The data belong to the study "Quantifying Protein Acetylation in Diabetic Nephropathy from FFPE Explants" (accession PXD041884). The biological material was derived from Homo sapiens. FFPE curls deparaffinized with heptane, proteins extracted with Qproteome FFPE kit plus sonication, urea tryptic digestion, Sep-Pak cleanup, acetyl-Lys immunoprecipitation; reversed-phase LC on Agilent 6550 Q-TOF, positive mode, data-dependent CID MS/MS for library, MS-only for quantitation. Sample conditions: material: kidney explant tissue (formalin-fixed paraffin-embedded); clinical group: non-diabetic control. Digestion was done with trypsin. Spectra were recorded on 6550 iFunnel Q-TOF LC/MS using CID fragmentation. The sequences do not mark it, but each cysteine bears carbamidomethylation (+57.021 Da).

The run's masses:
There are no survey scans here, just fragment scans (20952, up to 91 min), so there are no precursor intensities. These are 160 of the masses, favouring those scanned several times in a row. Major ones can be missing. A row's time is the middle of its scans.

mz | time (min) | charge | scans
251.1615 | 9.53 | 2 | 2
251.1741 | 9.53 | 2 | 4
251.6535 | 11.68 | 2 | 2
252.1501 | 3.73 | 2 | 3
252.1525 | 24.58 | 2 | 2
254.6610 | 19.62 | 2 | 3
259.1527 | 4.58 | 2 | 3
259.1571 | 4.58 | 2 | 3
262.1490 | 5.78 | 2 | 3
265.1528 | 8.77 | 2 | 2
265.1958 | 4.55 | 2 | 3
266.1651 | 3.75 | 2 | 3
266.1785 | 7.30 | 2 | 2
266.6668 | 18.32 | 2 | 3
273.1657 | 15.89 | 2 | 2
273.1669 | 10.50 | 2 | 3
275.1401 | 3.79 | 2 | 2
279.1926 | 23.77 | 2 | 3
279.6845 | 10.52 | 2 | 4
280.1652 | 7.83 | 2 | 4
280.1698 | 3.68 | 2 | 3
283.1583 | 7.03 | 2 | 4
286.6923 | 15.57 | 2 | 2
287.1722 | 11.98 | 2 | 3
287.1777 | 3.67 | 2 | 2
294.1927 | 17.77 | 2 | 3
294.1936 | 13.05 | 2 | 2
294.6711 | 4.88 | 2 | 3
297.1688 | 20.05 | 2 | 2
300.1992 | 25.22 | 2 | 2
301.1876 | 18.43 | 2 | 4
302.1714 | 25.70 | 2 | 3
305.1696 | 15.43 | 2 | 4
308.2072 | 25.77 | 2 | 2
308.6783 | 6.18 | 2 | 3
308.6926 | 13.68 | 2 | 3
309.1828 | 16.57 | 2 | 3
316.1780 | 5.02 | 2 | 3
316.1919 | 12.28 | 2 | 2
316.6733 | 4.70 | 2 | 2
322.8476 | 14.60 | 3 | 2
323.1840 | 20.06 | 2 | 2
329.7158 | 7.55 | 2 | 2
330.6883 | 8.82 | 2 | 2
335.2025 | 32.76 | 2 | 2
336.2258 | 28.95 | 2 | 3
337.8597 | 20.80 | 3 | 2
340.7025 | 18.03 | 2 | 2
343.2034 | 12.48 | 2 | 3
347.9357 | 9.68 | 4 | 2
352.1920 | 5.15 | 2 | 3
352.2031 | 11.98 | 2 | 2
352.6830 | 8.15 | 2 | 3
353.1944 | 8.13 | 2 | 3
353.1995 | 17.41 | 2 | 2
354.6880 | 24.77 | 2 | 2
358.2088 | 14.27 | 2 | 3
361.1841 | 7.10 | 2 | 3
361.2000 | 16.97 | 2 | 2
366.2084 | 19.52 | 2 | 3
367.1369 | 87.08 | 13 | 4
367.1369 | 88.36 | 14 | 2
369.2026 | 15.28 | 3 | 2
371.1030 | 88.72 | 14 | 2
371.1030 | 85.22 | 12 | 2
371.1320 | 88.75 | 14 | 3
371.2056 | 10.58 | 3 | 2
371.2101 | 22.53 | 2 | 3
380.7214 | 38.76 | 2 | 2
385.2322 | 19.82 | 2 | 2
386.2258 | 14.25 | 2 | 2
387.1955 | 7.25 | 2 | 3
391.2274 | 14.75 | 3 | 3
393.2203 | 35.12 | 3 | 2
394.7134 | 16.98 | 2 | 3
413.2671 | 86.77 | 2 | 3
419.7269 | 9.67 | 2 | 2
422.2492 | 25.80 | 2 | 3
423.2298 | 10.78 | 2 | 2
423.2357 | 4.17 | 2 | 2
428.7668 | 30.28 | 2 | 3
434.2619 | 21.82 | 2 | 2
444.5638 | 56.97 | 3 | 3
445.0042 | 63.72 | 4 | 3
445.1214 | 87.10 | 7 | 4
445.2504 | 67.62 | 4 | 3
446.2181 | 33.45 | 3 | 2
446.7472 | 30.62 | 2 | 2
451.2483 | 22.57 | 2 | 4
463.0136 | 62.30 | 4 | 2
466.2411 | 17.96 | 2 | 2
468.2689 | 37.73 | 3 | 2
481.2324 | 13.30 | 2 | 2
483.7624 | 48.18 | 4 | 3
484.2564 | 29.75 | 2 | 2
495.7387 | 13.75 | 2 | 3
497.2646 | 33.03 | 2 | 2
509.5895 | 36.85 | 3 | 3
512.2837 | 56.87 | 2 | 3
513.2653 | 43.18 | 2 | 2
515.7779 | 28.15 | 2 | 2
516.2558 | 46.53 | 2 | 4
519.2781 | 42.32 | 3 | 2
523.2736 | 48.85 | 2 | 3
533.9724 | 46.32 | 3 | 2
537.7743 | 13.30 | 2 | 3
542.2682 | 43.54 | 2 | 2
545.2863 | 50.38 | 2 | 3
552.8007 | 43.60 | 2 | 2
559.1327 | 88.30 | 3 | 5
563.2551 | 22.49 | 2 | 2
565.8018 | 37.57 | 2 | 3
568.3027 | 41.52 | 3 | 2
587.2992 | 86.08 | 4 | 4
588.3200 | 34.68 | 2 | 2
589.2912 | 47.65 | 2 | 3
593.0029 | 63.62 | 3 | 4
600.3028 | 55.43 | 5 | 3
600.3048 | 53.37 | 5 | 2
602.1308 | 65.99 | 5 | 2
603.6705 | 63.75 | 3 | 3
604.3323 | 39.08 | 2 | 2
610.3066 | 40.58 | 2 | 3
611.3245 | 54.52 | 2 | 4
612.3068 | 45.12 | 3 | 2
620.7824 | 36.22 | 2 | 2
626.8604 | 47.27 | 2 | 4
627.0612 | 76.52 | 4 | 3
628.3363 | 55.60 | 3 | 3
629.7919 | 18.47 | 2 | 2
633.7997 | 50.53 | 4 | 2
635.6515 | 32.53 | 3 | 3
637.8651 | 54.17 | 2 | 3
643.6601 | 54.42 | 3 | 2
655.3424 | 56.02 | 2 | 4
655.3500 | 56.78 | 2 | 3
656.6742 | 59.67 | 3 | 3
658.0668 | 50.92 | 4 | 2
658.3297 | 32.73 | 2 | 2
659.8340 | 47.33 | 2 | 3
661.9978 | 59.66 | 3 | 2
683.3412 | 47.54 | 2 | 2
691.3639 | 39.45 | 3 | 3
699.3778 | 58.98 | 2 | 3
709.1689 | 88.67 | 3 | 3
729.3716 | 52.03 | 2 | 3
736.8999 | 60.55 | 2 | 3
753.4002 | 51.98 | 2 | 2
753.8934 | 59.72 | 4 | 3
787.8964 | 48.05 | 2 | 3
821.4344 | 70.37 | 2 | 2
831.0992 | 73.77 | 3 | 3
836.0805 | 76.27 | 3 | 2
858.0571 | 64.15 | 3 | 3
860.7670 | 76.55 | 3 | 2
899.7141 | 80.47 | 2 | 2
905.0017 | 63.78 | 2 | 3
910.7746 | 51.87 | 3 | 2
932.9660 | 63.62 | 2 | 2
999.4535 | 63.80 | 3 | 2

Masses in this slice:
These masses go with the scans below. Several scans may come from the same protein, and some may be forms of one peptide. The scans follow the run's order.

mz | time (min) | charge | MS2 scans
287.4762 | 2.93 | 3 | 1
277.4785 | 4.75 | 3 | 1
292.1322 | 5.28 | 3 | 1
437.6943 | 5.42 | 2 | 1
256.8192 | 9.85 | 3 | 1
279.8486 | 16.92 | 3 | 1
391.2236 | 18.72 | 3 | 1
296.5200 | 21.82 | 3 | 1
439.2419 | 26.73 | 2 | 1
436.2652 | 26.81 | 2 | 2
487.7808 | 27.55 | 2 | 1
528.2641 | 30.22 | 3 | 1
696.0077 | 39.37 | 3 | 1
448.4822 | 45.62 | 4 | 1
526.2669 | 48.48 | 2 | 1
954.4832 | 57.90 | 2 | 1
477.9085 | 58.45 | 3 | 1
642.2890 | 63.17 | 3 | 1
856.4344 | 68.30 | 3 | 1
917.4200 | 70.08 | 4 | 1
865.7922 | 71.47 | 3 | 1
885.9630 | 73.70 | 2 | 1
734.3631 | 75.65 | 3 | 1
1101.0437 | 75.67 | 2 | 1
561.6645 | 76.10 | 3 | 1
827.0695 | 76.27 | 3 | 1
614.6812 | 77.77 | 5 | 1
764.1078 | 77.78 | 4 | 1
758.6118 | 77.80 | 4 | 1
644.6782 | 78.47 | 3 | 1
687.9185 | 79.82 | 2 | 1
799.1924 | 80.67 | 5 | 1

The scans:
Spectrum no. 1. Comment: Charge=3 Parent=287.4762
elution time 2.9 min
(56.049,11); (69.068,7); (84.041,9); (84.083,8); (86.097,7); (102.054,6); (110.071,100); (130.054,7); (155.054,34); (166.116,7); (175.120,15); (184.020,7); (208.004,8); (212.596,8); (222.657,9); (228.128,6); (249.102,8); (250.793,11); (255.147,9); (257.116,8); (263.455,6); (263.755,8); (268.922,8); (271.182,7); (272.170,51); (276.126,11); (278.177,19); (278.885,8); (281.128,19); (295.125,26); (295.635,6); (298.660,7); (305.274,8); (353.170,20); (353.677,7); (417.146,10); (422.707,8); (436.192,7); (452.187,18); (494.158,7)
Peaks accounted for: imm. E at 102.05 | imm. H at 110.07 | y1 at 175.12 | b2-NH3 at 249.10 | y2-NH3 at 255.15 | y2 at 272.17 | b5 2+ at 295.13 | y6-H2O 2+ at 353.17 | b4 at 452.19
Proposed sequence: HQGEHPR
Confidence: 0.90
Runners-up: none found
Source protein: Formimidoyltransferase-cyclodeaminase (FTCD, O95954)

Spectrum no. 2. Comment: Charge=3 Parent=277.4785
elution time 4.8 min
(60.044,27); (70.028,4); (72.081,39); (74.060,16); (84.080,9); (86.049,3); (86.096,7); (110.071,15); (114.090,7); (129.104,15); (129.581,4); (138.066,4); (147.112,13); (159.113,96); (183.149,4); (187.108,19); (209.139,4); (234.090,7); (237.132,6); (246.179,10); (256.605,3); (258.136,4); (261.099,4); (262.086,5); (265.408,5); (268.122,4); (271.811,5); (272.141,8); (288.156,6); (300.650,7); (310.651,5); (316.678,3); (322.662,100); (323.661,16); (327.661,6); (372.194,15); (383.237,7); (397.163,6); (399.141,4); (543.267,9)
Peaks accounted for: a1 at 60.04 | imm. V at 72.08 | y1 2+ at 74.06 | imm. K-NH3 at 84.08 | imm. H at 110.07 | y1-H2O at 129.10 | y1 at 147.11 | a2 at 159.11 | b2 at 187.11 | internal HV-CO at 209.14 | internal TC-CO at 234.09 | internal HV at 237.13 | y2 at 246.18 | internal TC at 262.09 | y4 2+ at 272.14 | b3 at 288.16 | y5 2+ at 322.66 | y6 2+ at 372.19 | y3 at 383.24 | internal CHV at 397.16 | internal TCH at 399.14 | y4 at 543.27
Proposed sequence: SVTCHVK
Confidence: 0.99
Runners-up: none found
Source protein: Immunoglobulin heavy constant alpha 1 (IGHA1, P01876) (or a close relative)

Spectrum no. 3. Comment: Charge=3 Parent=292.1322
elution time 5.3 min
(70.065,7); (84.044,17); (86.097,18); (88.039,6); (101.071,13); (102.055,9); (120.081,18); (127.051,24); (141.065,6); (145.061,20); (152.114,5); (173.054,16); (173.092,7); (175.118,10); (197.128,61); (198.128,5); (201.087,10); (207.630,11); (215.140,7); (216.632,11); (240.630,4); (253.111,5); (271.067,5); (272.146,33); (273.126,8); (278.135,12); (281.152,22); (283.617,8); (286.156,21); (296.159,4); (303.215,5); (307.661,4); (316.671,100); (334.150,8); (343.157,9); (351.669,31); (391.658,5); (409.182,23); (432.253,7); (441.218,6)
Peaks accounted for: imm. E-H2O at 84.04 | imm. D at 88.04 | imm. E at 102.06 | imm. F at 120.08 | a2 at 145.06 | b2 at 173.05 | y1 at 175.12 | y6 3+ at 273.13 | y4 2+ at 278.14 | y5-NH3 2+ at 343.16 | y5 2+ at 351.67 | y6 2+ at 409.18 | y3 at 441.22
Proposed sequence: GDFNHER
Confidence: 0.99
Runners-up: none found
Source protein: Sodium/potassium-transporting ATPase subunit beta-1 (ATP1B1, P05026)

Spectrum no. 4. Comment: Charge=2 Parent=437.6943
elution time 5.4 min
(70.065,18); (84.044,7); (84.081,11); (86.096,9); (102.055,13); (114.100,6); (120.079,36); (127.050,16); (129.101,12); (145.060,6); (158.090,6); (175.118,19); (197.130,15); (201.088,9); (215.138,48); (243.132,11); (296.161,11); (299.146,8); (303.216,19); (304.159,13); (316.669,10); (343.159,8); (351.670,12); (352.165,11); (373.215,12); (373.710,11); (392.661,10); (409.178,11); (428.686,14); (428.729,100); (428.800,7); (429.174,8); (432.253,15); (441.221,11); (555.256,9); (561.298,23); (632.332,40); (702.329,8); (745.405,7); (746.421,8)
Same neutral mass as scan 3, at another charge and at about the same time. Recurring here: scan 3's y1, y3, y5 2+ and y6 2+.
Peaks accounted for: imm. E-H2O at 84.04 | imm. E at 102.06 | imm. F at 120.08 | a2 at 145.06 | y1-NH3 at 158.09 | y1 at 175.12 | y2 at 304.16 | y5-NH3 2+ at 343.16 | y5 2+ at 351.67 | y6 2+ at 409.18 | prec-H2O 2+ at 428.69 | prec-NH3 2+ at 429.17 | y3 at 441.22 | y4 at 555.26 | y5 at 702.33
Proposed sequence: GDFNHER
Confidence: 0.99
Runners-up: none found
Source protein: Sodium/potassium-transporting ATPase subunit beta-1 (ATP1B1, P05026)

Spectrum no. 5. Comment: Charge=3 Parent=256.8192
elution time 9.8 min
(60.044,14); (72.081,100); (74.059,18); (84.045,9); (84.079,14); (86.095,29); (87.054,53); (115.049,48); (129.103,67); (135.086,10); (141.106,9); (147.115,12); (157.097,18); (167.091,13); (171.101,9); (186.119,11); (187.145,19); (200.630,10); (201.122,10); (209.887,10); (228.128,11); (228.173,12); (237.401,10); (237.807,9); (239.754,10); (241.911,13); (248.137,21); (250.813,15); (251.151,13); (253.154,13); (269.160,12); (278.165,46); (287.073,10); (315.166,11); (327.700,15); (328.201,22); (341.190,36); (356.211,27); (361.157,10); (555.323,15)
Peaks accounted for: imm. V at 72.08 | y1 2+ at 74.06 | imm. K-NH3 at 84.08 | imm. L/I at 86.10 | a2 at 87.05 | b2 at 115.05 | y1-H2O at 129.10 | y1 at 147.12 | internal GV at 157.10 | y3 2+ at 171.10 | internal VT at 201.12 | y7 3+ at 237.81 | prec-H2O 3+ at 250.81 | y5-H2O 2+ at 269.16 | y5 2+ at 278.17 | b4 at 315.17 | y6 2+ at 327.70 | y3 at 341.19 | y7 2+ at 356.21 | y5 at 555.32
Proposed sequence: GGVTLGHK
Confidence: 0.90
Runners-up: none found
Source protein: Sorbitol dehydrogenase (SORD, Q00796)

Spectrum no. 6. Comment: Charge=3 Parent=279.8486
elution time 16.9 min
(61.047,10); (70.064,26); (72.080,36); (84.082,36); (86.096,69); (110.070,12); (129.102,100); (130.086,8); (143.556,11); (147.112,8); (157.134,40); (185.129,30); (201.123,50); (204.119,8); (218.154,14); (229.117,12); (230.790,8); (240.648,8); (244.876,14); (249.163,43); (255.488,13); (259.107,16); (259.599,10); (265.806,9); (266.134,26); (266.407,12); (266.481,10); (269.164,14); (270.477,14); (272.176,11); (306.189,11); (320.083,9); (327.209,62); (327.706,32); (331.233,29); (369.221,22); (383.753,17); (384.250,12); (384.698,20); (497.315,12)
Peaks accounted for: imm. P at 70.06 | imm. V at 72.08 | imm. L/I at 86.10 | a2 at 157.13 | b2 at 185.13 | y4-NH3 2+ at 240.65 | y4 2+ at 249.16 | y2 at 272.18 | y6 2+ at 327.21 | y3 at 369.22 | y7 2+ at 383.75 | y4 at 497.32
Proposed sequence: AIGVKPPR
Confidence: 0.95
Runners-up: none found
Source protein: Transitional endoplasmic reticulum ATPase (VCP, P55072)

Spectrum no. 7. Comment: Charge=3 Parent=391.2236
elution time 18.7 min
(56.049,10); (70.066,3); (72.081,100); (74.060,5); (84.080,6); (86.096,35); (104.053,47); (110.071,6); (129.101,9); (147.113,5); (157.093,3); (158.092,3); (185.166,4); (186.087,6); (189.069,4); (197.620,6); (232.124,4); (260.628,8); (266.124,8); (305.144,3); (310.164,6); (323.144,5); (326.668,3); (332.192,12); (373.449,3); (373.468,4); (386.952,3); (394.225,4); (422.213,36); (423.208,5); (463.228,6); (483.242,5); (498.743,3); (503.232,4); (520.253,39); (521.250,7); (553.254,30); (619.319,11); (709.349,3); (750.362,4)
Peaks accounted for: no assignments
Proposed sequence: no reliable match

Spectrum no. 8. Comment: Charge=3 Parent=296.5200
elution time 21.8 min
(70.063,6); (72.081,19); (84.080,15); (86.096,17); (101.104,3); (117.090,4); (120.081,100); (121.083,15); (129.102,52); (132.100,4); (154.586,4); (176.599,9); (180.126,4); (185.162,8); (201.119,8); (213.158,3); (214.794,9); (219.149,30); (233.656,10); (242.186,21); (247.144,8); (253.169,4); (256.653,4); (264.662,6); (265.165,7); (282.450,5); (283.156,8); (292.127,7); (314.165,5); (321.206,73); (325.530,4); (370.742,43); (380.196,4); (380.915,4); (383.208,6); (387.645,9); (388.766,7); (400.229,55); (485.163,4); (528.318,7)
Peaks accounted for: imm. P at 70.06 | imm. V at 72.08 | imm. K-NH3 at 84.08 | imm. L/I at 86.10 | imm. F at 120.08 | imm. F isotope at 121.08 | internal VL-CO at 185.16 | internal VL at 213.16 | a2 at 219.15 | internal LK at 242.19 | b2 at 247.14 | y4 2+ at 264.66 | y5 2+ at 321.21 | y6 2+ at 370.74 | y3-NH3 at 383.21 | y3 at 400.23 | y4 at 528.32
Proposed sequence: FVLKPQR
Confidence: 0.95
Runners-up: none found
Source protein: Glutathione synthetase (GSS, P48637)

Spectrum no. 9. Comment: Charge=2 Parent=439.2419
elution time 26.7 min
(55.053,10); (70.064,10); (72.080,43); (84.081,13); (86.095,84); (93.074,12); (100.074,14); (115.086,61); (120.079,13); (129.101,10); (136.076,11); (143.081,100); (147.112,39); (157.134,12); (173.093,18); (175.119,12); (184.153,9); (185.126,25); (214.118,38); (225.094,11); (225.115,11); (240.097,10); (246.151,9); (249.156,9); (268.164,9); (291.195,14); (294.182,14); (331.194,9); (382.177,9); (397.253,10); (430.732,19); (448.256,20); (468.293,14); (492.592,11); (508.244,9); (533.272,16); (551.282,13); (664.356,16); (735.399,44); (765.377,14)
Peaks accounted for: imm. K-NH3 at 84.08 | imm. L/I at 86.10 | a2 at 115.09 | imm. F at 120.08 | y1-H2O at 129.10 | b2 at 143.08 | y1 at 147.11 | internal AL-CO at 157.13 | internal AL at 185.13 | b3 at 214.12 | y2 at 294.18 | prec-NH3 2+ at 430.73 | y4-H2O at 533.27 | y4 at 551.28 | y5 at 664.36 | y6 at 735.40
Proposed sequence: AAALEQFK
Confidence: 0.99
Runners-up: none found
Source protein: NAD(P) transhydrogenase, mitochondrial (NNT, Q13423)

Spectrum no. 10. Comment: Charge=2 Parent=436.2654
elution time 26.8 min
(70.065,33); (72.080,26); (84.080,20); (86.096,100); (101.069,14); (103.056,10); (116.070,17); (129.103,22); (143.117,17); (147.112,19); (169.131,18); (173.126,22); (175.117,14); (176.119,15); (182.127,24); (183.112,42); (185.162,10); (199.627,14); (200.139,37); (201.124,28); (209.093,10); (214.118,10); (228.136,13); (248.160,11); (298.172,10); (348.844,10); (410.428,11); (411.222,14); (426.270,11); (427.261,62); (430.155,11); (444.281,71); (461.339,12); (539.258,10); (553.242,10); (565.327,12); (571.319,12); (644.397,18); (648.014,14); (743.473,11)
Peaks accounted for: imm. P at 70.07 | imm. V at 72.08 | imm. K-NH3 at 84.08 | imm. L/I at 86.10 | a1 at 101.07 | y1-H2O at 129.10 | y1 at 147.11 | internal SL-H2O at 183.11 | a2 at 200.14 | internal SL at 201.12 | b2 at 228.14 | y2 at 248.16 | b4-NH3 at 411.22 | y4-H2O at 426.27 | prec-H2O 2+ at 427.26 | y4 at 444.28 | y6 at 644.40 | y7 at 743.47
Proposed sequence: QVSLPVTK
Confidence: 0.98
Runners-up: none found
Source protein: Disabled homolog 2 (DAB2, P98082)

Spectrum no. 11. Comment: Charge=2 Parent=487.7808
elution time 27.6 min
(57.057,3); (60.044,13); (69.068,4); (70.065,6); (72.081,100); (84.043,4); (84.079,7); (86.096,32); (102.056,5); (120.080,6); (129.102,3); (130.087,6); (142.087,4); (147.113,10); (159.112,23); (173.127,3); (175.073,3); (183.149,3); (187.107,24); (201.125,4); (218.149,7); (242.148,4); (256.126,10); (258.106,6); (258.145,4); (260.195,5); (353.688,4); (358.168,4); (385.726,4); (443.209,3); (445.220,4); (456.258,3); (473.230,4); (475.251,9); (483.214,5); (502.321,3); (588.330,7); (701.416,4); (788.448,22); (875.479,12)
Peaks accounted for: imm. S at 60.04 | imm. V at 72.08 | imm. E-H2O at 84.04 | imm. L/I at 86.10 | y1-H2O at 129.10 | y1-NH3 at 130.09 | y1 at 147.11 | a2 at 159.11 | b2 at 187.11 | y2-NH3 at 201.13 | y2 at 218.15 | internal LQ at 242.15 | b3-H2O at 256.13 | internal QE at 258.11 | y7-H2O 2+ at 385.73 | y4 at 475.25 | y5 at 588.33 | y6 at 701.42 | y7 at 788.45 | y8 at 875.48
Proposed sequence: VSSLLQEAK
Confidence: 0.99
Runners-up: none found
Source protein: Formimidoyltransferase-cyclodeaminase (FTCD, O95954)

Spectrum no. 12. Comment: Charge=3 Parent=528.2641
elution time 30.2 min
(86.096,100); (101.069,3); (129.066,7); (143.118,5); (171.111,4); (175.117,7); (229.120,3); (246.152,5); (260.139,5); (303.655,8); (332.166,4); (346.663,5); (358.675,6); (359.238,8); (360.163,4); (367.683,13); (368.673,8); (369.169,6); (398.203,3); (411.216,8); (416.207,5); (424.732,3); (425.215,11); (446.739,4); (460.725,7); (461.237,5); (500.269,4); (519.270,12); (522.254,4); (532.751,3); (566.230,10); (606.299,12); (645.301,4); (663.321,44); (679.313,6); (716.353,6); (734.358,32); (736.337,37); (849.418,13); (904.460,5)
Peaks accounted for: imm. L/I at 86.10 | imm. Q at 101.07 | internal AG at 129.07 | internal LG-CO at 143.12 | internal LG at 171.11 | y1 at 175.12 | y2 at 246.15 | y4 2+ at 260.14 | y5 2+ at 303.66 | y6 2+ at 332.17 | y7-H2O 2+ at 358.68 | y3 at 359.24 | b7-NH3 2+ at 360.16 | y7 2+ at 367.68 | b7 2+ at 368.67 | b8-H2O 2+ at 416.21 | b8 2+ at 425.22 | b9 2+ at 460.73 | y10-H2O 2+ at 500.27 | y4 at 519.27 | prec-H2O 3+ at 522.25 | b11 2+ at 532.75 | b5 at 566.23 | y5 at 606.30 | y6-H2O at 645.30 | y6 at 663.32 | b6 at 679.31 | y7-H2O at 716.35 | y7 at 734.36 | b7 at 736.34 | b8 at 849.42 | y9 at 904.46
Proposed sequence: AHNQDLGLAGSCLAR
Confidence: 0.99
Runners-up: none found
Source protein: Collagen alpha-2(IV) chain (COL4A2, P08572)

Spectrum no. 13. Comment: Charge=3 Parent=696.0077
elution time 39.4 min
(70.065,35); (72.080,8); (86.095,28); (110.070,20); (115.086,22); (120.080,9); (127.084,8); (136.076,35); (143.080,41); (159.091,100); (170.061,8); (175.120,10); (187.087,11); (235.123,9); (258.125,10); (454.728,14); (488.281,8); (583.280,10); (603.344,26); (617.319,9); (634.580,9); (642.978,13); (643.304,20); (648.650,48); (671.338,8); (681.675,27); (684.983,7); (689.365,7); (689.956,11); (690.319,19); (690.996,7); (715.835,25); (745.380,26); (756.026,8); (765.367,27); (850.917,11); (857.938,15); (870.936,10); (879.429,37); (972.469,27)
Peaks accounted for: imm. P at 70.07 | imm. V at 72.08 | imm. L/I at 86.10 | imm. Y at 136.08 | y1 at 175.12 | y8 2+ at 454.73 | y4 at 488.28 | y7 at 745.38
Proposed sequence: ATSSPMLYEVVYEAGALER
Confidence: 0.60
Runners-up: none of these, 0.40
Source protein: Cyclic AMP-responsive element-binding protein 3-like protein 4 (CREB3L4, Q8TEY5), if the peptide is right

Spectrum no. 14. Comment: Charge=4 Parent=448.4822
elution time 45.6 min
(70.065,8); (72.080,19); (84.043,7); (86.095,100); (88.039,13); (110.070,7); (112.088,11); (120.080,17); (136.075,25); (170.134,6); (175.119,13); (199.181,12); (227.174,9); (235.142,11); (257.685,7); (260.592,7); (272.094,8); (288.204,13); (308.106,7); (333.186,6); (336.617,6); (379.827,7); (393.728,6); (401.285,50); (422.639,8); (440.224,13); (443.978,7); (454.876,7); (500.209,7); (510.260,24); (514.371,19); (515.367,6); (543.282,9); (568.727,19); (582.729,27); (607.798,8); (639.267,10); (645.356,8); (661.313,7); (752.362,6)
Peaks accounted for: imm. V at 72.08 | imm. Q-NH3 at 84.04 | imm. L/I at 86.10 | imm. H at 110.07 | imm. R-NH3 at 112.09 | imm. F at 120.08 | imm. Y at 136.08 | y1 at 175.12 | internal LL-CO at 199.18 | internal LL at 227.17 | a2 at 235.14 | y4 2+ at 257.69 | y2 at 288.20 | y3 at 401.29 | prec-H2O 4+ at 443.98 | y13 3+ at 510.26 | y4 at 514.37 | y14 3+ at 543.28 | b10 2+ at 582.73 | b11 2+ at 639.27 | b13 2+ at 752.36
Proposed sequence: YVGGQEHFAHLLILR with a calcium ion in place of two protons (+37.947 Da); the site is not settled
Confidence: 0.90
Runners-up: none found
Source protein: Alpha-1-acid glycoprotein 1 (ORM1, P02763)

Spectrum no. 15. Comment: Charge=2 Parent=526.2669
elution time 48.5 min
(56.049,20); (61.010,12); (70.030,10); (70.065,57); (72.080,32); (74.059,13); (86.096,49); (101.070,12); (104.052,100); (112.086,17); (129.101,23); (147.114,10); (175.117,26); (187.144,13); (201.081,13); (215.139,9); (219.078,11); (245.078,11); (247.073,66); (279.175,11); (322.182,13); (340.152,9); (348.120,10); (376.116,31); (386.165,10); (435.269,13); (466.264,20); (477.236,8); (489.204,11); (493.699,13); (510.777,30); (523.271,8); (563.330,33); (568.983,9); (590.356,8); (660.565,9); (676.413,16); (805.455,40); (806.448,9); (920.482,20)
Peaks accounted for: imm. L/I at 86.10 | imm. Q at 101.07 | imm. M at 104.05 | imm. R-NH3 at 112.09 | y1 at 175.12 | a2 at 219.08 | internal DE at 245.08 | b2 at 247.07 | y2 at 322.18 | a3 at 348.12 | b3 at 376.12 | y3 at 435.27 | b4 at 489.20 | y4 at 563.33 | y5 at 676.41 | y6 at 805.46 | y7 at 920.48
Proposed sequence: MDELQLFR
Confidence: 0.99
Runners-up: none found
Source protein: Transitional endoplasmic reticulum ATPase (VCP, P55072)

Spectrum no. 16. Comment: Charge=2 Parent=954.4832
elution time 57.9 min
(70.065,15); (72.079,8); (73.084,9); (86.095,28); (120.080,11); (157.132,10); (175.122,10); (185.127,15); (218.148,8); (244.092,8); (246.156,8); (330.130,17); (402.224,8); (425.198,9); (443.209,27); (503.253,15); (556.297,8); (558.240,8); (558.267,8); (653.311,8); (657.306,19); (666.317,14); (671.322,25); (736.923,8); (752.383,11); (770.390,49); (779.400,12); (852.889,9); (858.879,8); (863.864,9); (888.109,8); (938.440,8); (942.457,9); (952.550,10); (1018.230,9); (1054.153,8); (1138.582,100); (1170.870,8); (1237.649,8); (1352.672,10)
Peaks accounted for: imm. P at 70.07 | imm. V at 72.08 | imm. L/I at 86.10 | a2 at 157.13 | y1 at 175.12 | b2 at 185.13 | y2 at 246.16 | internal AEE at 330.13 | b4-H2O at 425.20 | b4 at 443.21 | y5 at 503.25 | b5 at 556.30 | b6-H2O at 653.31 | y6 at 666.32 | b6 at 671.32 | b7-H2O at 752.38 | b7 at 770.39 | y7 at 779.40 | y8 at 942.46 | y10 at 1138.58 | y11 at 1237.65 | y12 at 1352.67
Proposed sequence: LAEELDVPVYLYGEAAR
Confidence: 0.90
Runners-up: none found
Source protein: Formimidoyltransferase-cyclodeaminase (FTCD, O95954)

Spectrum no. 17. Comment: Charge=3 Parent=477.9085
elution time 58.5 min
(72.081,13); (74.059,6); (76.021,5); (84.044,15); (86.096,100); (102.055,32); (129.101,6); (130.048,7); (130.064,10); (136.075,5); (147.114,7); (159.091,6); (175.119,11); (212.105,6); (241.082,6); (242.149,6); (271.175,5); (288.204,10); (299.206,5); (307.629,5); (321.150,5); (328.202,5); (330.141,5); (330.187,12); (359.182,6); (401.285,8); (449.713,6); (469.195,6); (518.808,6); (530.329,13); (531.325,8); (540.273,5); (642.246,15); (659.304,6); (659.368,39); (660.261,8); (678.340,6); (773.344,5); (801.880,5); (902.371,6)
Peaks accounted for: imm. T at 74.06 | imm. E-H2O at 84.04 | imm. L/I at 86.10 | a1 at 102.06 | imm. W at 159.09 | y1 at 175.12 | b2-NH3 at 241.08 | y2-NH3 at 271.18 | y2 at 288.20 | y5 2+ at 330.19 | y3 at 401.29 | y4 at 530.33 | b5-H2O at 642.25 | y5 at 659.37 | b5 at 660.26 | b6 at 773.34 | b7 at 902.37
Proposed sequence: EQWDTIEELIR
Confidence: 0.99
Runners-up: none found
Source protein: 2,4-dienoyl-CoA reductase [(3E)-enoyl-CoA-producing], mitochondrial (DECR1, Q16698)

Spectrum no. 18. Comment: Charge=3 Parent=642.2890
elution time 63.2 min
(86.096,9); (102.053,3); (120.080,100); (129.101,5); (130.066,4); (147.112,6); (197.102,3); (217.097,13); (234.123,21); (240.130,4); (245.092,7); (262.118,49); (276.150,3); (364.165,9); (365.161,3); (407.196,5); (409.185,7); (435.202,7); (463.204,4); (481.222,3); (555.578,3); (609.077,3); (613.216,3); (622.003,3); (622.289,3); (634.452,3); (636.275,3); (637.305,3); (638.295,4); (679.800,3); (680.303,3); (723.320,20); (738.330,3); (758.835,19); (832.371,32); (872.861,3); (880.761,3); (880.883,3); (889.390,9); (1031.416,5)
Peaks accounted for: imm. L/I at 86.10 | imm. E at 102.05 | imm. F at 120.08 | y1-H2O at 129.10 | y2-NH3 2+ at 130.07 | y1 at 147.11 | a2 at 234.12 | b2-NH3 at 245.09 | b2 at 262.12 | y2 at 276.15 | y3 at 407.20 | b3 at 409.19 | y10 2+ at 622.29 | prec-H2O 3+ at 636.28 | y11 2+ at 679.80 | y11 2+ isotope at 680.30 | y12 2+ at 723.32 | y13 2+ at 758.84 | y14 2+ at 832.37 | y15 2+ at 889.39 | y8 at 1031.42
Proposed sequence: FNFASDVLDHWADMEK
Confidence: 0.99
Runners-up: none found
Source protein: Acyl-coenzyme A synthetase ACSM2B, mitochondrial (ACSM2B, Q68CK6) (or a close relative)

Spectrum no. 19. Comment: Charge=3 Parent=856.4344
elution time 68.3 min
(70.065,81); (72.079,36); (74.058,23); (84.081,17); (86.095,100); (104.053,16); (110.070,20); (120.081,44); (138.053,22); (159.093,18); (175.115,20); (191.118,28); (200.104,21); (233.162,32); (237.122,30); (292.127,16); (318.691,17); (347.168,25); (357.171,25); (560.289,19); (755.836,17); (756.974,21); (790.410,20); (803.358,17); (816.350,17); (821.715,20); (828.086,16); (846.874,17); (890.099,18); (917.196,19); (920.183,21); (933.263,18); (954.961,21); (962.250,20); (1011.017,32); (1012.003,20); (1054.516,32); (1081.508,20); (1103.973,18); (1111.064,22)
Peaks accounted for: no assignments
Proposed sequence: unidentified

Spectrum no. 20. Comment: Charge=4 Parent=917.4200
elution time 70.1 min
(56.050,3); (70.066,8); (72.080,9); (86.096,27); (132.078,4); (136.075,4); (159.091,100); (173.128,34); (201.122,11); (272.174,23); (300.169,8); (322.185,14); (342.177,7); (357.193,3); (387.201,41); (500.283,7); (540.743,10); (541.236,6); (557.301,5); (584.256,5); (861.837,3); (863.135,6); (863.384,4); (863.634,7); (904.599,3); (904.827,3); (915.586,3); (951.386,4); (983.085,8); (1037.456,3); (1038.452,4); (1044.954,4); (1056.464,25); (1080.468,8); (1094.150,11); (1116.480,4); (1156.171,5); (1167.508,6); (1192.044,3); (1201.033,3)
Peaks accounted for: imm. P at 70.07 | imm. V at 72.08 | imm. L/I at 86.10 | imm. Y at 136.08 | imm. W at 159.09 | a2 at 173.13 | b2 at 201.12 | internal LW-CO at 272.17 | internal LW at 300.17 | y2 at 322.19 | b3 at 387.20 | b4 at 500.28 | y9 2+ at 540.74 | b5 at 557.30 | y10 2+ at 584.26 | y28 3+ at 983.09 | y29 3+ at 1037.46 | y20 2+ at 1044.95 | y30 3+ at 1056.46 | y9 at 1080.47 | y31 3+ at 1094.15 | y32 3+ at 1156.17 | y10 at 1167.51 | b23-H2O 2+ at 1192.04 | b23 2+ at 1201.03
Proposed sequence: SLWIGYSFLMHTAAGDEGGGQSLVSPGSCLEDFR + a sodium ion in place of a proton (+21.982 Da) (site open)
Confidence: 0.40
Runners-up: none of these, 0.60
Source protein: Collagen alpha-2(IV) chain (COL4A2, P08572), if the peptide is right

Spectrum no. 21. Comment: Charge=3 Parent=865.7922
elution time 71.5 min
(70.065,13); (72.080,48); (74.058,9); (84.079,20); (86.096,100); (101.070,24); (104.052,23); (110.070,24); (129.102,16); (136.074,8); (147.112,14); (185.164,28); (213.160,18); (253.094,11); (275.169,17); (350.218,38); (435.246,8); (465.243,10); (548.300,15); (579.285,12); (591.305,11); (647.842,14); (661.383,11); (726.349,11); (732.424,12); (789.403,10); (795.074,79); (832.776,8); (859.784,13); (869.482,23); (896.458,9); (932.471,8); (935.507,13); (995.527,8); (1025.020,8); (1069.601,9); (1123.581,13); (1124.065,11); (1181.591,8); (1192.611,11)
Peaks accounted for: imm. V at 72.08 | imm. T at 74.06 | imm. K-NH3 at 84.08 | imm. L/I at 86.10 | imm. Q at 101.07 | imm. M at 104.05 | imm. H at 110.07 | y1-H2O at 129.10 | y1 at 147.11 | a2 at 185.16 | b2 at 213.16 | internal HD at 253.09 | y2 at 275.17 | b3 at 350.22 | y8 2+ at 435.25 | b4 at 465.24 | y5 at 548.30 | b5 at 579.29 | b11 2+ at 591.31 | b12 2+ at 647.84 | y6 at 661.38 | b6 at 726.35 | y7 at 732.42 | y22 3+ at 795.07 | prec-H2O 3+ at 859.78 | y8 at 869.48 | b8 at 896.46 | b17 2+ at 932.47 | y18 2+ at 935.51 | b9 at 995.53 | y10 at 1069.60 | y21 2+ at 1123.58 | b11 at 1181.59
Proposed sequence: VIHDNFGIVEGLMTTVHAITATQK
Confidence: 0.99
Runners-up: none found
Source protein: Glyceraldehyde-3-phosphate dehydrogenase (GAPDH, P04406)

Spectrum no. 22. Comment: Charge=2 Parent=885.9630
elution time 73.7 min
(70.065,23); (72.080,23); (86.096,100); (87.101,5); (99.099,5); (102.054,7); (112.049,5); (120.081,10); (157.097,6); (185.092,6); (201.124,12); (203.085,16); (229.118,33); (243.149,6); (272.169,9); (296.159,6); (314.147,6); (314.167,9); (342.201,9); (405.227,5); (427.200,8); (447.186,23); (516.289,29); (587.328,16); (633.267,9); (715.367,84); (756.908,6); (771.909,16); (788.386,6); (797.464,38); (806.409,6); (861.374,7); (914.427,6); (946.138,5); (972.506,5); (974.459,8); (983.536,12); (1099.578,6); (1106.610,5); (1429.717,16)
Peaks accounted for: imm. P at 70.07 | imm. L/I at 86.10 | imm. L/I isotope at 87.10 | imm. F at 120.08 | internal PS-CO at 157.10 | internal PS at 185.09 | a2 at 201.12 | b2 at 229.12 | y2 at 272.17 | b3 at 342.20 | internal PSFD at 447.19 | y4 at 516.29 | y5 at 587.33 | internal PSFDW at 633.27 | y12 2+ at 715.37 | y13 2+ at 771.91 | b7 at 788.39 | y7 at 797.46 | b8 at 974.46 | y8 at 983.54 | y12 at 1429.72
Proposed sequence: IDIPSFDWPIAPFPR
Confidence: 0.99
Runners-up: none found
Source protein: 4-aminobutyrate aminotransferase, mitochondrial (ABAT, P80404)

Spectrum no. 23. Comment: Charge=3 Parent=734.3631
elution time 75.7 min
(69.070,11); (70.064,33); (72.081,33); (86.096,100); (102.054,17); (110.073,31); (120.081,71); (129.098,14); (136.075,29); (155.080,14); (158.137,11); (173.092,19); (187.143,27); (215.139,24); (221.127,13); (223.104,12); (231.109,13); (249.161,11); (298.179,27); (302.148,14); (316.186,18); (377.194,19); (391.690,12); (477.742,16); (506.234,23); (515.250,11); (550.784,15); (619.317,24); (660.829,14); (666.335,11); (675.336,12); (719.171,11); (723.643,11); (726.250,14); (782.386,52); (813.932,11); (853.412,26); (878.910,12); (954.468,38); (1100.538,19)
Peaks accounted for: imm. V at 72.08 | imm. L/I at 86.10 | imm. E at 102.05 | imm. F at 120.08 | imm. Y at 136.08 | internal TA-H2O at 155.08 | internal TA at 173.09 | a2 at 187.14 | b2 at 215.14 | b3-H2O at 298.18 | b3 at 316.19 | y3 at 377.19 | y6 2+ at 391.69 | y8 2+ at 477.74 | y4 at 506.23 | y5 at 619.32 | y6 at 782.39 | y7 at 853.41 | y8 at 954.47 | b11 at 1100.54
Proposed sequence: LTTLVDADAEAFTAYLEAMR
Confidence: 0.90
Runners-up: none found
Source protein: Formimidoyltransferase-cyclodeaminase (FTCD, O95954)

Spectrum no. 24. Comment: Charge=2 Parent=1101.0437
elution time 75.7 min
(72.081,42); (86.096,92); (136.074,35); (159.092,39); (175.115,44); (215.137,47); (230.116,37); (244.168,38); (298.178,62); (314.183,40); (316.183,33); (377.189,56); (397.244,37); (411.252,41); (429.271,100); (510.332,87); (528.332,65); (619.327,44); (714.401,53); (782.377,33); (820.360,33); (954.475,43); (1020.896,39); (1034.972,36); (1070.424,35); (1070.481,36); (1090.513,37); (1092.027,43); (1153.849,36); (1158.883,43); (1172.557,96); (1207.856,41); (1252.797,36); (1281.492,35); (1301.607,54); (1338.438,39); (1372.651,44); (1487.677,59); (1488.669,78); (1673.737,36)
Same neutral mass as scan 23, at another charge and at about the same time. Shared peaks include that scan's b2, b3, y3, y5, y6 and y8.
Peaks accounted for: imm. V at 72.08 | imm. L/I at 86.10 | imm. Y at 136.07 | y1 at 175.12 | b2 at 215.14 | b3-H2O at 298.18 | b3 at 316.18 | y3 at 377.19 | b4-H2O at 411.25 | b4 at 429.27 | b5-H2O at 510.33 | b5 at 528.33 | y5 at 619.33 | b7 at 714.40 | y6 at 782.38 | y8 at 954.48 | prec-H2O 2+ at 1092.03 | y10 at 1172.56 | y11 at 1301.61 | y12 at 1372.65 | y13 at 1487.68 | y13 isotope at 1488.67 | y15 at 1673.74
Proposed sequence: LTTLVDADAEAFTAYLEAMR
Confidence: 0.99
Runners-up: none found
Source protein: Formimidoyltransferase-cyclodeaminase (FTCD, O95954)

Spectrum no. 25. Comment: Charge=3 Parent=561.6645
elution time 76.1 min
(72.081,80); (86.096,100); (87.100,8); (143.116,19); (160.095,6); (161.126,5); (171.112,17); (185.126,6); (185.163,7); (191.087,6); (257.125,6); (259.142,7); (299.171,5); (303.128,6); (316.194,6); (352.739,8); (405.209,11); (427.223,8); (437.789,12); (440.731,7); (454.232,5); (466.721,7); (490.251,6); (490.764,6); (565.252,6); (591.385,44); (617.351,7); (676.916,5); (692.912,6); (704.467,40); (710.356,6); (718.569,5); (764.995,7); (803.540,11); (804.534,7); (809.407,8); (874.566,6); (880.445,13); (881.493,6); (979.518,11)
Peaks accounted for: no assignments
Proposed sequence: unidentified

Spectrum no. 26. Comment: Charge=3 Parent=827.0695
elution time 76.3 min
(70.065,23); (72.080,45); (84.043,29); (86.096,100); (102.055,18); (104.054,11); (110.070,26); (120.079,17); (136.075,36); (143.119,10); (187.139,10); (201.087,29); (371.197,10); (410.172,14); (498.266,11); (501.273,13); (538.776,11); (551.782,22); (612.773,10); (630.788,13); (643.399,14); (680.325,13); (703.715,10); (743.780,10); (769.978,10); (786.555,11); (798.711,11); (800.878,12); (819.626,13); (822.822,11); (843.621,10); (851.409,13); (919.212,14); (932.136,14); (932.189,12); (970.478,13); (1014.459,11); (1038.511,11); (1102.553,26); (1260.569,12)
Peaks accounted for: no assignments
Proposed sequence: unassigned

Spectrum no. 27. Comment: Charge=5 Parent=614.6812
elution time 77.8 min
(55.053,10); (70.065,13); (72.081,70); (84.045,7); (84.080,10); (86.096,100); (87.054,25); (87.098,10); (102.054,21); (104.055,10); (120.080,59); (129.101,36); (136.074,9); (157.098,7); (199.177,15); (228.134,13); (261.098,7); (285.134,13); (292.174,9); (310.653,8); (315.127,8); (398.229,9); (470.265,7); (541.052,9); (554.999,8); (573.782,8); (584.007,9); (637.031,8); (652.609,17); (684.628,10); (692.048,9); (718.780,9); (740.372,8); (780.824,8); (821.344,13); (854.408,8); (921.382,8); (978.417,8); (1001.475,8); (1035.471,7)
Peaks accounted for: imm. P at 70.07 | imm. V at 72.08 | imm. E-H2O at 84.05 | imm. K-NH3 at 84.08 | imm. L/I at 86.10 | imm. N at 87.05 | imm. L/I isotope at 87.10 | imm. E at 102.05 | imm. F at 120.08 | a2 at 129.10 | imm. Y at 136.07 | b2 at 157.10 | internal IN at 228.13 | internal FH at 285.13 | internal NEA at 315.13 | b7 at 740.37 | y15 2+ at 821.34 | b8 at 854.41 | y17 2+ at 921.38 | y18 2+ at 978.42 | b9 at 1001.48
Proposed sequence: GVFHGIENFINEASYMSILGMTPGFGDK + a calcium ion in place of two protons (+37.947 Da) (site open)
Confidence: 0.40
Runners-up: none of these, 0.60
Source protein: Glutamate dehydrogenase 1, mitochondrial (GLUD1, P00367), if the peptide is right

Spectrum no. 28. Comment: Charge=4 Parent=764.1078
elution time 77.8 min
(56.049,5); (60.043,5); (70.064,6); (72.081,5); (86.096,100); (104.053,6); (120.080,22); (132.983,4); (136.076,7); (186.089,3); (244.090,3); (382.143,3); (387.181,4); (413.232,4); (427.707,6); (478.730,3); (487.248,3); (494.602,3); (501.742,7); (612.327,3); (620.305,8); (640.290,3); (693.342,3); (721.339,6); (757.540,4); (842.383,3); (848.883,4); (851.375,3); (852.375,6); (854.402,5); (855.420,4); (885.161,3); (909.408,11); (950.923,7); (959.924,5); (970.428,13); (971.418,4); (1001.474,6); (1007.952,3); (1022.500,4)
Peaks accounted for: imm. S at 60.04 | imm. P at 70.06 | imm. V at 72.08 | imm. L/I at 86.10 | imm. M at 104.05 | imm. F at 120.08 | imm. Y at 136.08 | internal EN at 244.09 | internal SYM at 382.14 | b8 2+ at 427.71 | y6 at 620.31 | y7 at 721.34 | b15-NH3 2+ at 842.38 | y8 at 852.38 | b8 at 854.40 | y9 at 909.41 | b17-H2O 2+ at 950.92 | b17 2+ at 959.92 | y18 2+ at 970.43 | b9 at 1001.47 | b18-NH3 2+ at 1007.95 | y10 at 1022.50
Proposed sequence: GVFHGIENFINEASYMSILGMTPGFGDK plus a sodium ion in place of a proton (+21.982 Da), site not determined
Confidence: 0.40
Runners-up: none of these, 0.60
Source protein: Glutamate dehydrogenase 1, mitochondrial (GLUD1, P00367), if the peptide is right

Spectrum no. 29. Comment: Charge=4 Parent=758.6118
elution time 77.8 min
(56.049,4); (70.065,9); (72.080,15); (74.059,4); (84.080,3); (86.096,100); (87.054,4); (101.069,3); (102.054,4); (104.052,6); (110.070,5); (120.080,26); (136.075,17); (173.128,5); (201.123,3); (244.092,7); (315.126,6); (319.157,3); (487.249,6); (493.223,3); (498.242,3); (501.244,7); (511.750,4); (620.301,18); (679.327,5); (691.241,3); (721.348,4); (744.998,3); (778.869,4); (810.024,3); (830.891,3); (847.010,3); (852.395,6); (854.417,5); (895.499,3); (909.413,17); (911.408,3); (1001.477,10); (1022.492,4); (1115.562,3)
Peaks accounted for: imm. P at 70.07 | imm. V at 72.08 | y1 2+ at 74.06 | imm. K-NH3 at 84.08 | imm. L/I at 86.10 | imm. N at 87.05 | imm. E at 102.05 | imm. M at 104.05 | imm. H at 110.07 | imm. F at 120.08 | imm. Y at 136.08 | internal SI-CO at 173.13 | internal SI at 201.12 | internal EN at 244.09 | internal NEA at 315.13 | y3 at 319.16 | b5 at 498.24 | b9 2+ at 501.24 | y10 2+ at 511.75 | y6 at 620.30 | b12 2+ at 679.33 | y7 at 721.35 | b15-H2O 2+ at 830.89 | y8 at 852.40 | b8 at 854.42 | y9 at 909.41 | b9 at 1001.48 | y10 at 1022.49
Proposed sequence: GVFHGIENFINEASYMSILGMTPGFGDK
Confidence: 0.90
Runners-up: none found
Source protein: Glutamate dehydrogenase 1, mitochondrial (GLUD1, P00367)

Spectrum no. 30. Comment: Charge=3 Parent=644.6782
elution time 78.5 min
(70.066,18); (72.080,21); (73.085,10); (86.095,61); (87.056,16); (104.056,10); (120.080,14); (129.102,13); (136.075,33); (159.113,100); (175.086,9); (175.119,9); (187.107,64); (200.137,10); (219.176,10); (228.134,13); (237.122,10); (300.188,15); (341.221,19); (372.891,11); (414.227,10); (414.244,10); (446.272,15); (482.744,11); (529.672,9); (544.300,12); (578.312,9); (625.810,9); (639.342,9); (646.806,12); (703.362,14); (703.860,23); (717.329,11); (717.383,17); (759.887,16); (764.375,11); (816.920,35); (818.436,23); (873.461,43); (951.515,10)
Peaks accounted for: no assignments
Proposed sequence: unassigned

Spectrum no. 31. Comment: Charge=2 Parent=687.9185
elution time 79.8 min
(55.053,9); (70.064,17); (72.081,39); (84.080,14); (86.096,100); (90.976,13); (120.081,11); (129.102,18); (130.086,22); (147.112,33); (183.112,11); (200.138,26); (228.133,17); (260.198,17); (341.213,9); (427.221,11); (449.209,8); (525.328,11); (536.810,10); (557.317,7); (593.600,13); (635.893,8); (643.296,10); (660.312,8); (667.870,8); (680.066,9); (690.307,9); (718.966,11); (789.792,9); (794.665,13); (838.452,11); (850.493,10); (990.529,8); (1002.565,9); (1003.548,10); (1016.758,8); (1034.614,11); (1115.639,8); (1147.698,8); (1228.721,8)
Peaks accounted for: imm. V at 72.08 | imm. K-NH3 at 84.08 | imm. L/I at 86.10 | y1-H2O at 129.10 | y1-NH3 at 130.09 | y1 at 147.11 | a2 at 200.14 | b2 at 228.13 | y2 at 260.20 | b3 at 341.21 | y7 at 850.49 | y9 at 1034.61 | b10 at 1115.64 | y10 at 1147.70 | b11 at 1228.72
Proposed sequence: NLLLAEVINIIK with a sodium ion in place of a proton (+21.982 Da) (unlocalised)
Confidence: 0.90
Runners-up: none found
Source protein: 4-aminobutyrate aminotransferase, mitochondrial (ABAT, P80404)

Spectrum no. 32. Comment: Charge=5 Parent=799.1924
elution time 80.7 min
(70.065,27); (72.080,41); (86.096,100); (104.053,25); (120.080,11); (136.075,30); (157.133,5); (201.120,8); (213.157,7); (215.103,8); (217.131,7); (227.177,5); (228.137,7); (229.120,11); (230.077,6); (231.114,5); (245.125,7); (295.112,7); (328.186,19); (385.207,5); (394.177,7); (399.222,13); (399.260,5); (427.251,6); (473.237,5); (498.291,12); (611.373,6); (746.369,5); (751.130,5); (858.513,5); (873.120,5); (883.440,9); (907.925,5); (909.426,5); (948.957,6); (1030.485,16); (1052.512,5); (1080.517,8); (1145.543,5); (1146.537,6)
Peaks accounted for: imm. P at 70.07 | imm. V at 72.08 | imm. L/I at 86.10 | imm. M at 104.05 | imm. F at 120.08 | imm. Y at 136.08 | internal IV at 213.16 | b2 at 215.10 | internal DI at 229.12 | internal ND at 230.08 | internal MV at 231.11 | internal YM at 295.11 | b3 at 328.19 | internal YMV at 394.18 | internal DIVA at 399.22 | a4 at 399.26 | b4 at 427.25 | internal DPFI at 473.24 | b5 at 498.29 | b6 at 611.37 | y15 2+ at 883.44 | y16 2+ at 948.96 | y17 2+ at 1030.49 | y19 2+ at 1145.54
Proposed sequence: VDIVAINDPFIDLNYMVYMFQYDSTHGK(me)FHGTVK
Confidence: 0.25
Runners-up: VDIVAINDPFIDLNYMVYMFQYD(me)STHGKFHGTVK, 0.05; none of these, 0.70
Source protein: Glyceraldehyde-3-phosphate dehydrogenase (GAPDH, P04406), if the peptide is right

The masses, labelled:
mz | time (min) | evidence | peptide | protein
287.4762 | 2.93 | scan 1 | HQGEHPR | FTCD
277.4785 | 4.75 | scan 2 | SVTCHVK | IGHA1 (or a close relative)
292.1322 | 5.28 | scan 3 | GDFNHER | ATP1B1
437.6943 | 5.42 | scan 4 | GDFNHER | ATP1B1
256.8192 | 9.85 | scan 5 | GGVTLGHK | SORD
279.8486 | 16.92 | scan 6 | AIGVKPPR | VCP
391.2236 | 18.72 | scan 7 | no label | -
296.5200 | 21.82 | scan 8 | FVLKPQR | GSS
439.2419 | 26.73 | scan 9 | AAALEQFK | NNT
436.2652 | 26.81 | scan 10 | QVSLPVTK | DAB2
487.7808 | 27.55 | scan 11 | VSSLLQEAK | FTCD
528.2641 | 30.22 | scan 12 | AHNQDLGLAGSCLAR | COL4A2
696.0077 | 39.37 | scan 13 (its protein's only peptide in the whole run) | ATSSPMLYEVVYEAGALER (uncertain) | CREB3L4, if the peptide is right (rests on one peptide)
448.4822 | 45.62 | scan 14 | YVGGQEHFAHLLILR + a calcium ion in place of two protons (+37.947 Da) (site open) | ORM1
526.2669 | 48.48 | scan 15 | MDELQLFR | VCP
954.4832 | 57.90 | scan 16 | LAEELDVPVYLYGEAAR | FTCD
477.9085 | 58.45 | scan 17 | EQWDTIEELIR | DECR1
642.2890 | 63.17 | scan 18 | FNFASDVLDHWADMEK | ACSM2B (or a close relative)
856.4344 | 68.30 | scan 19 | no label | -
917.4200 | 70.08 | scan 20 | SLWIGYSFLMHTAAGDEGGGQSLVSPGSCLEDFR with a sodium ion in place of a proton (+21.982 Da) (unlocalised) (only a guess) | COL4A2, if the peptide is right
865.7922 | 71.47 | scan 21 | VIHDNFGIVEGLMTTVHAITATQK | GAPDH
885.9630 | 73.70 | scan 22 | IDIPSFDWPIAPFPR | ABAT
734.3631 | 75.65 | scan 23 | LTTLVDADAEAFTAYLEAMR | FTCD
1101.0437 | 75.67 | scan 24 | LTTLVDADAEAFTAYLEAMR | FTCD
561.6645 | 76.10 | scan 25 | no label | -
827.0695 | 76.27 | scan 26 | no label | -
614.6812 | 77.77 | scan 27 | GVFHGIENFINEASYMSILGMTPGFGDK, carrying a calcium ion in place of two protons (+37.947 Da) at an undetermined site (only a guess) | GLUD1, if the peptide is right
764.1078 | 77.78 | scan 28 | GVFHGIENFINEASYMSILGMTPGFGDK and a sodium ion in place of a proton (+21.982 Da), position not fixed by the fragments (only a guess) | GLUD1, if the peptide is right
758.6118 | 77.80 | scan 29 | GVFHGIENFINEASYMSILGMTPGFGDK | GLUD1
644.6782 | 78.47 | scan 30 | no label | -
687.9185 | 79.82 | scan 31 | NLLLAEVINIIK and a sodium ion in place of a proton (+21.982 Da), position not fixed by the fragments | ABAT
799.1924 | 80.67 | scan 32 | VDIVAINDPFIDLNYMVYMFQYDSTHGK(me)FHGTVK (only a guess) | GAPDH, if the peptide is right

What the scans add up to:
- Scans 1, 11, 16, 23 and 24: 4 peptides of Formimidoyltransferase-cyclodeaminase (FTCD, O95954). These scans cover residues 78-84, 115-131, 405-424 and 518-526 of its 541 residues.
- Scans 6 and 15: 2 peptides of Transitional endoplasmic reticulum ATPase (VCP, P55072). These scans cover residues 46-53 and 232-239 of its 806 residues.
- Scans 22 and 31: 2 peptides of 4-aminobutyrate aminotransferase, mitochondrial (ABAT, P80404). These scans cover residues 236-250 and 389-400 of its 500 residues.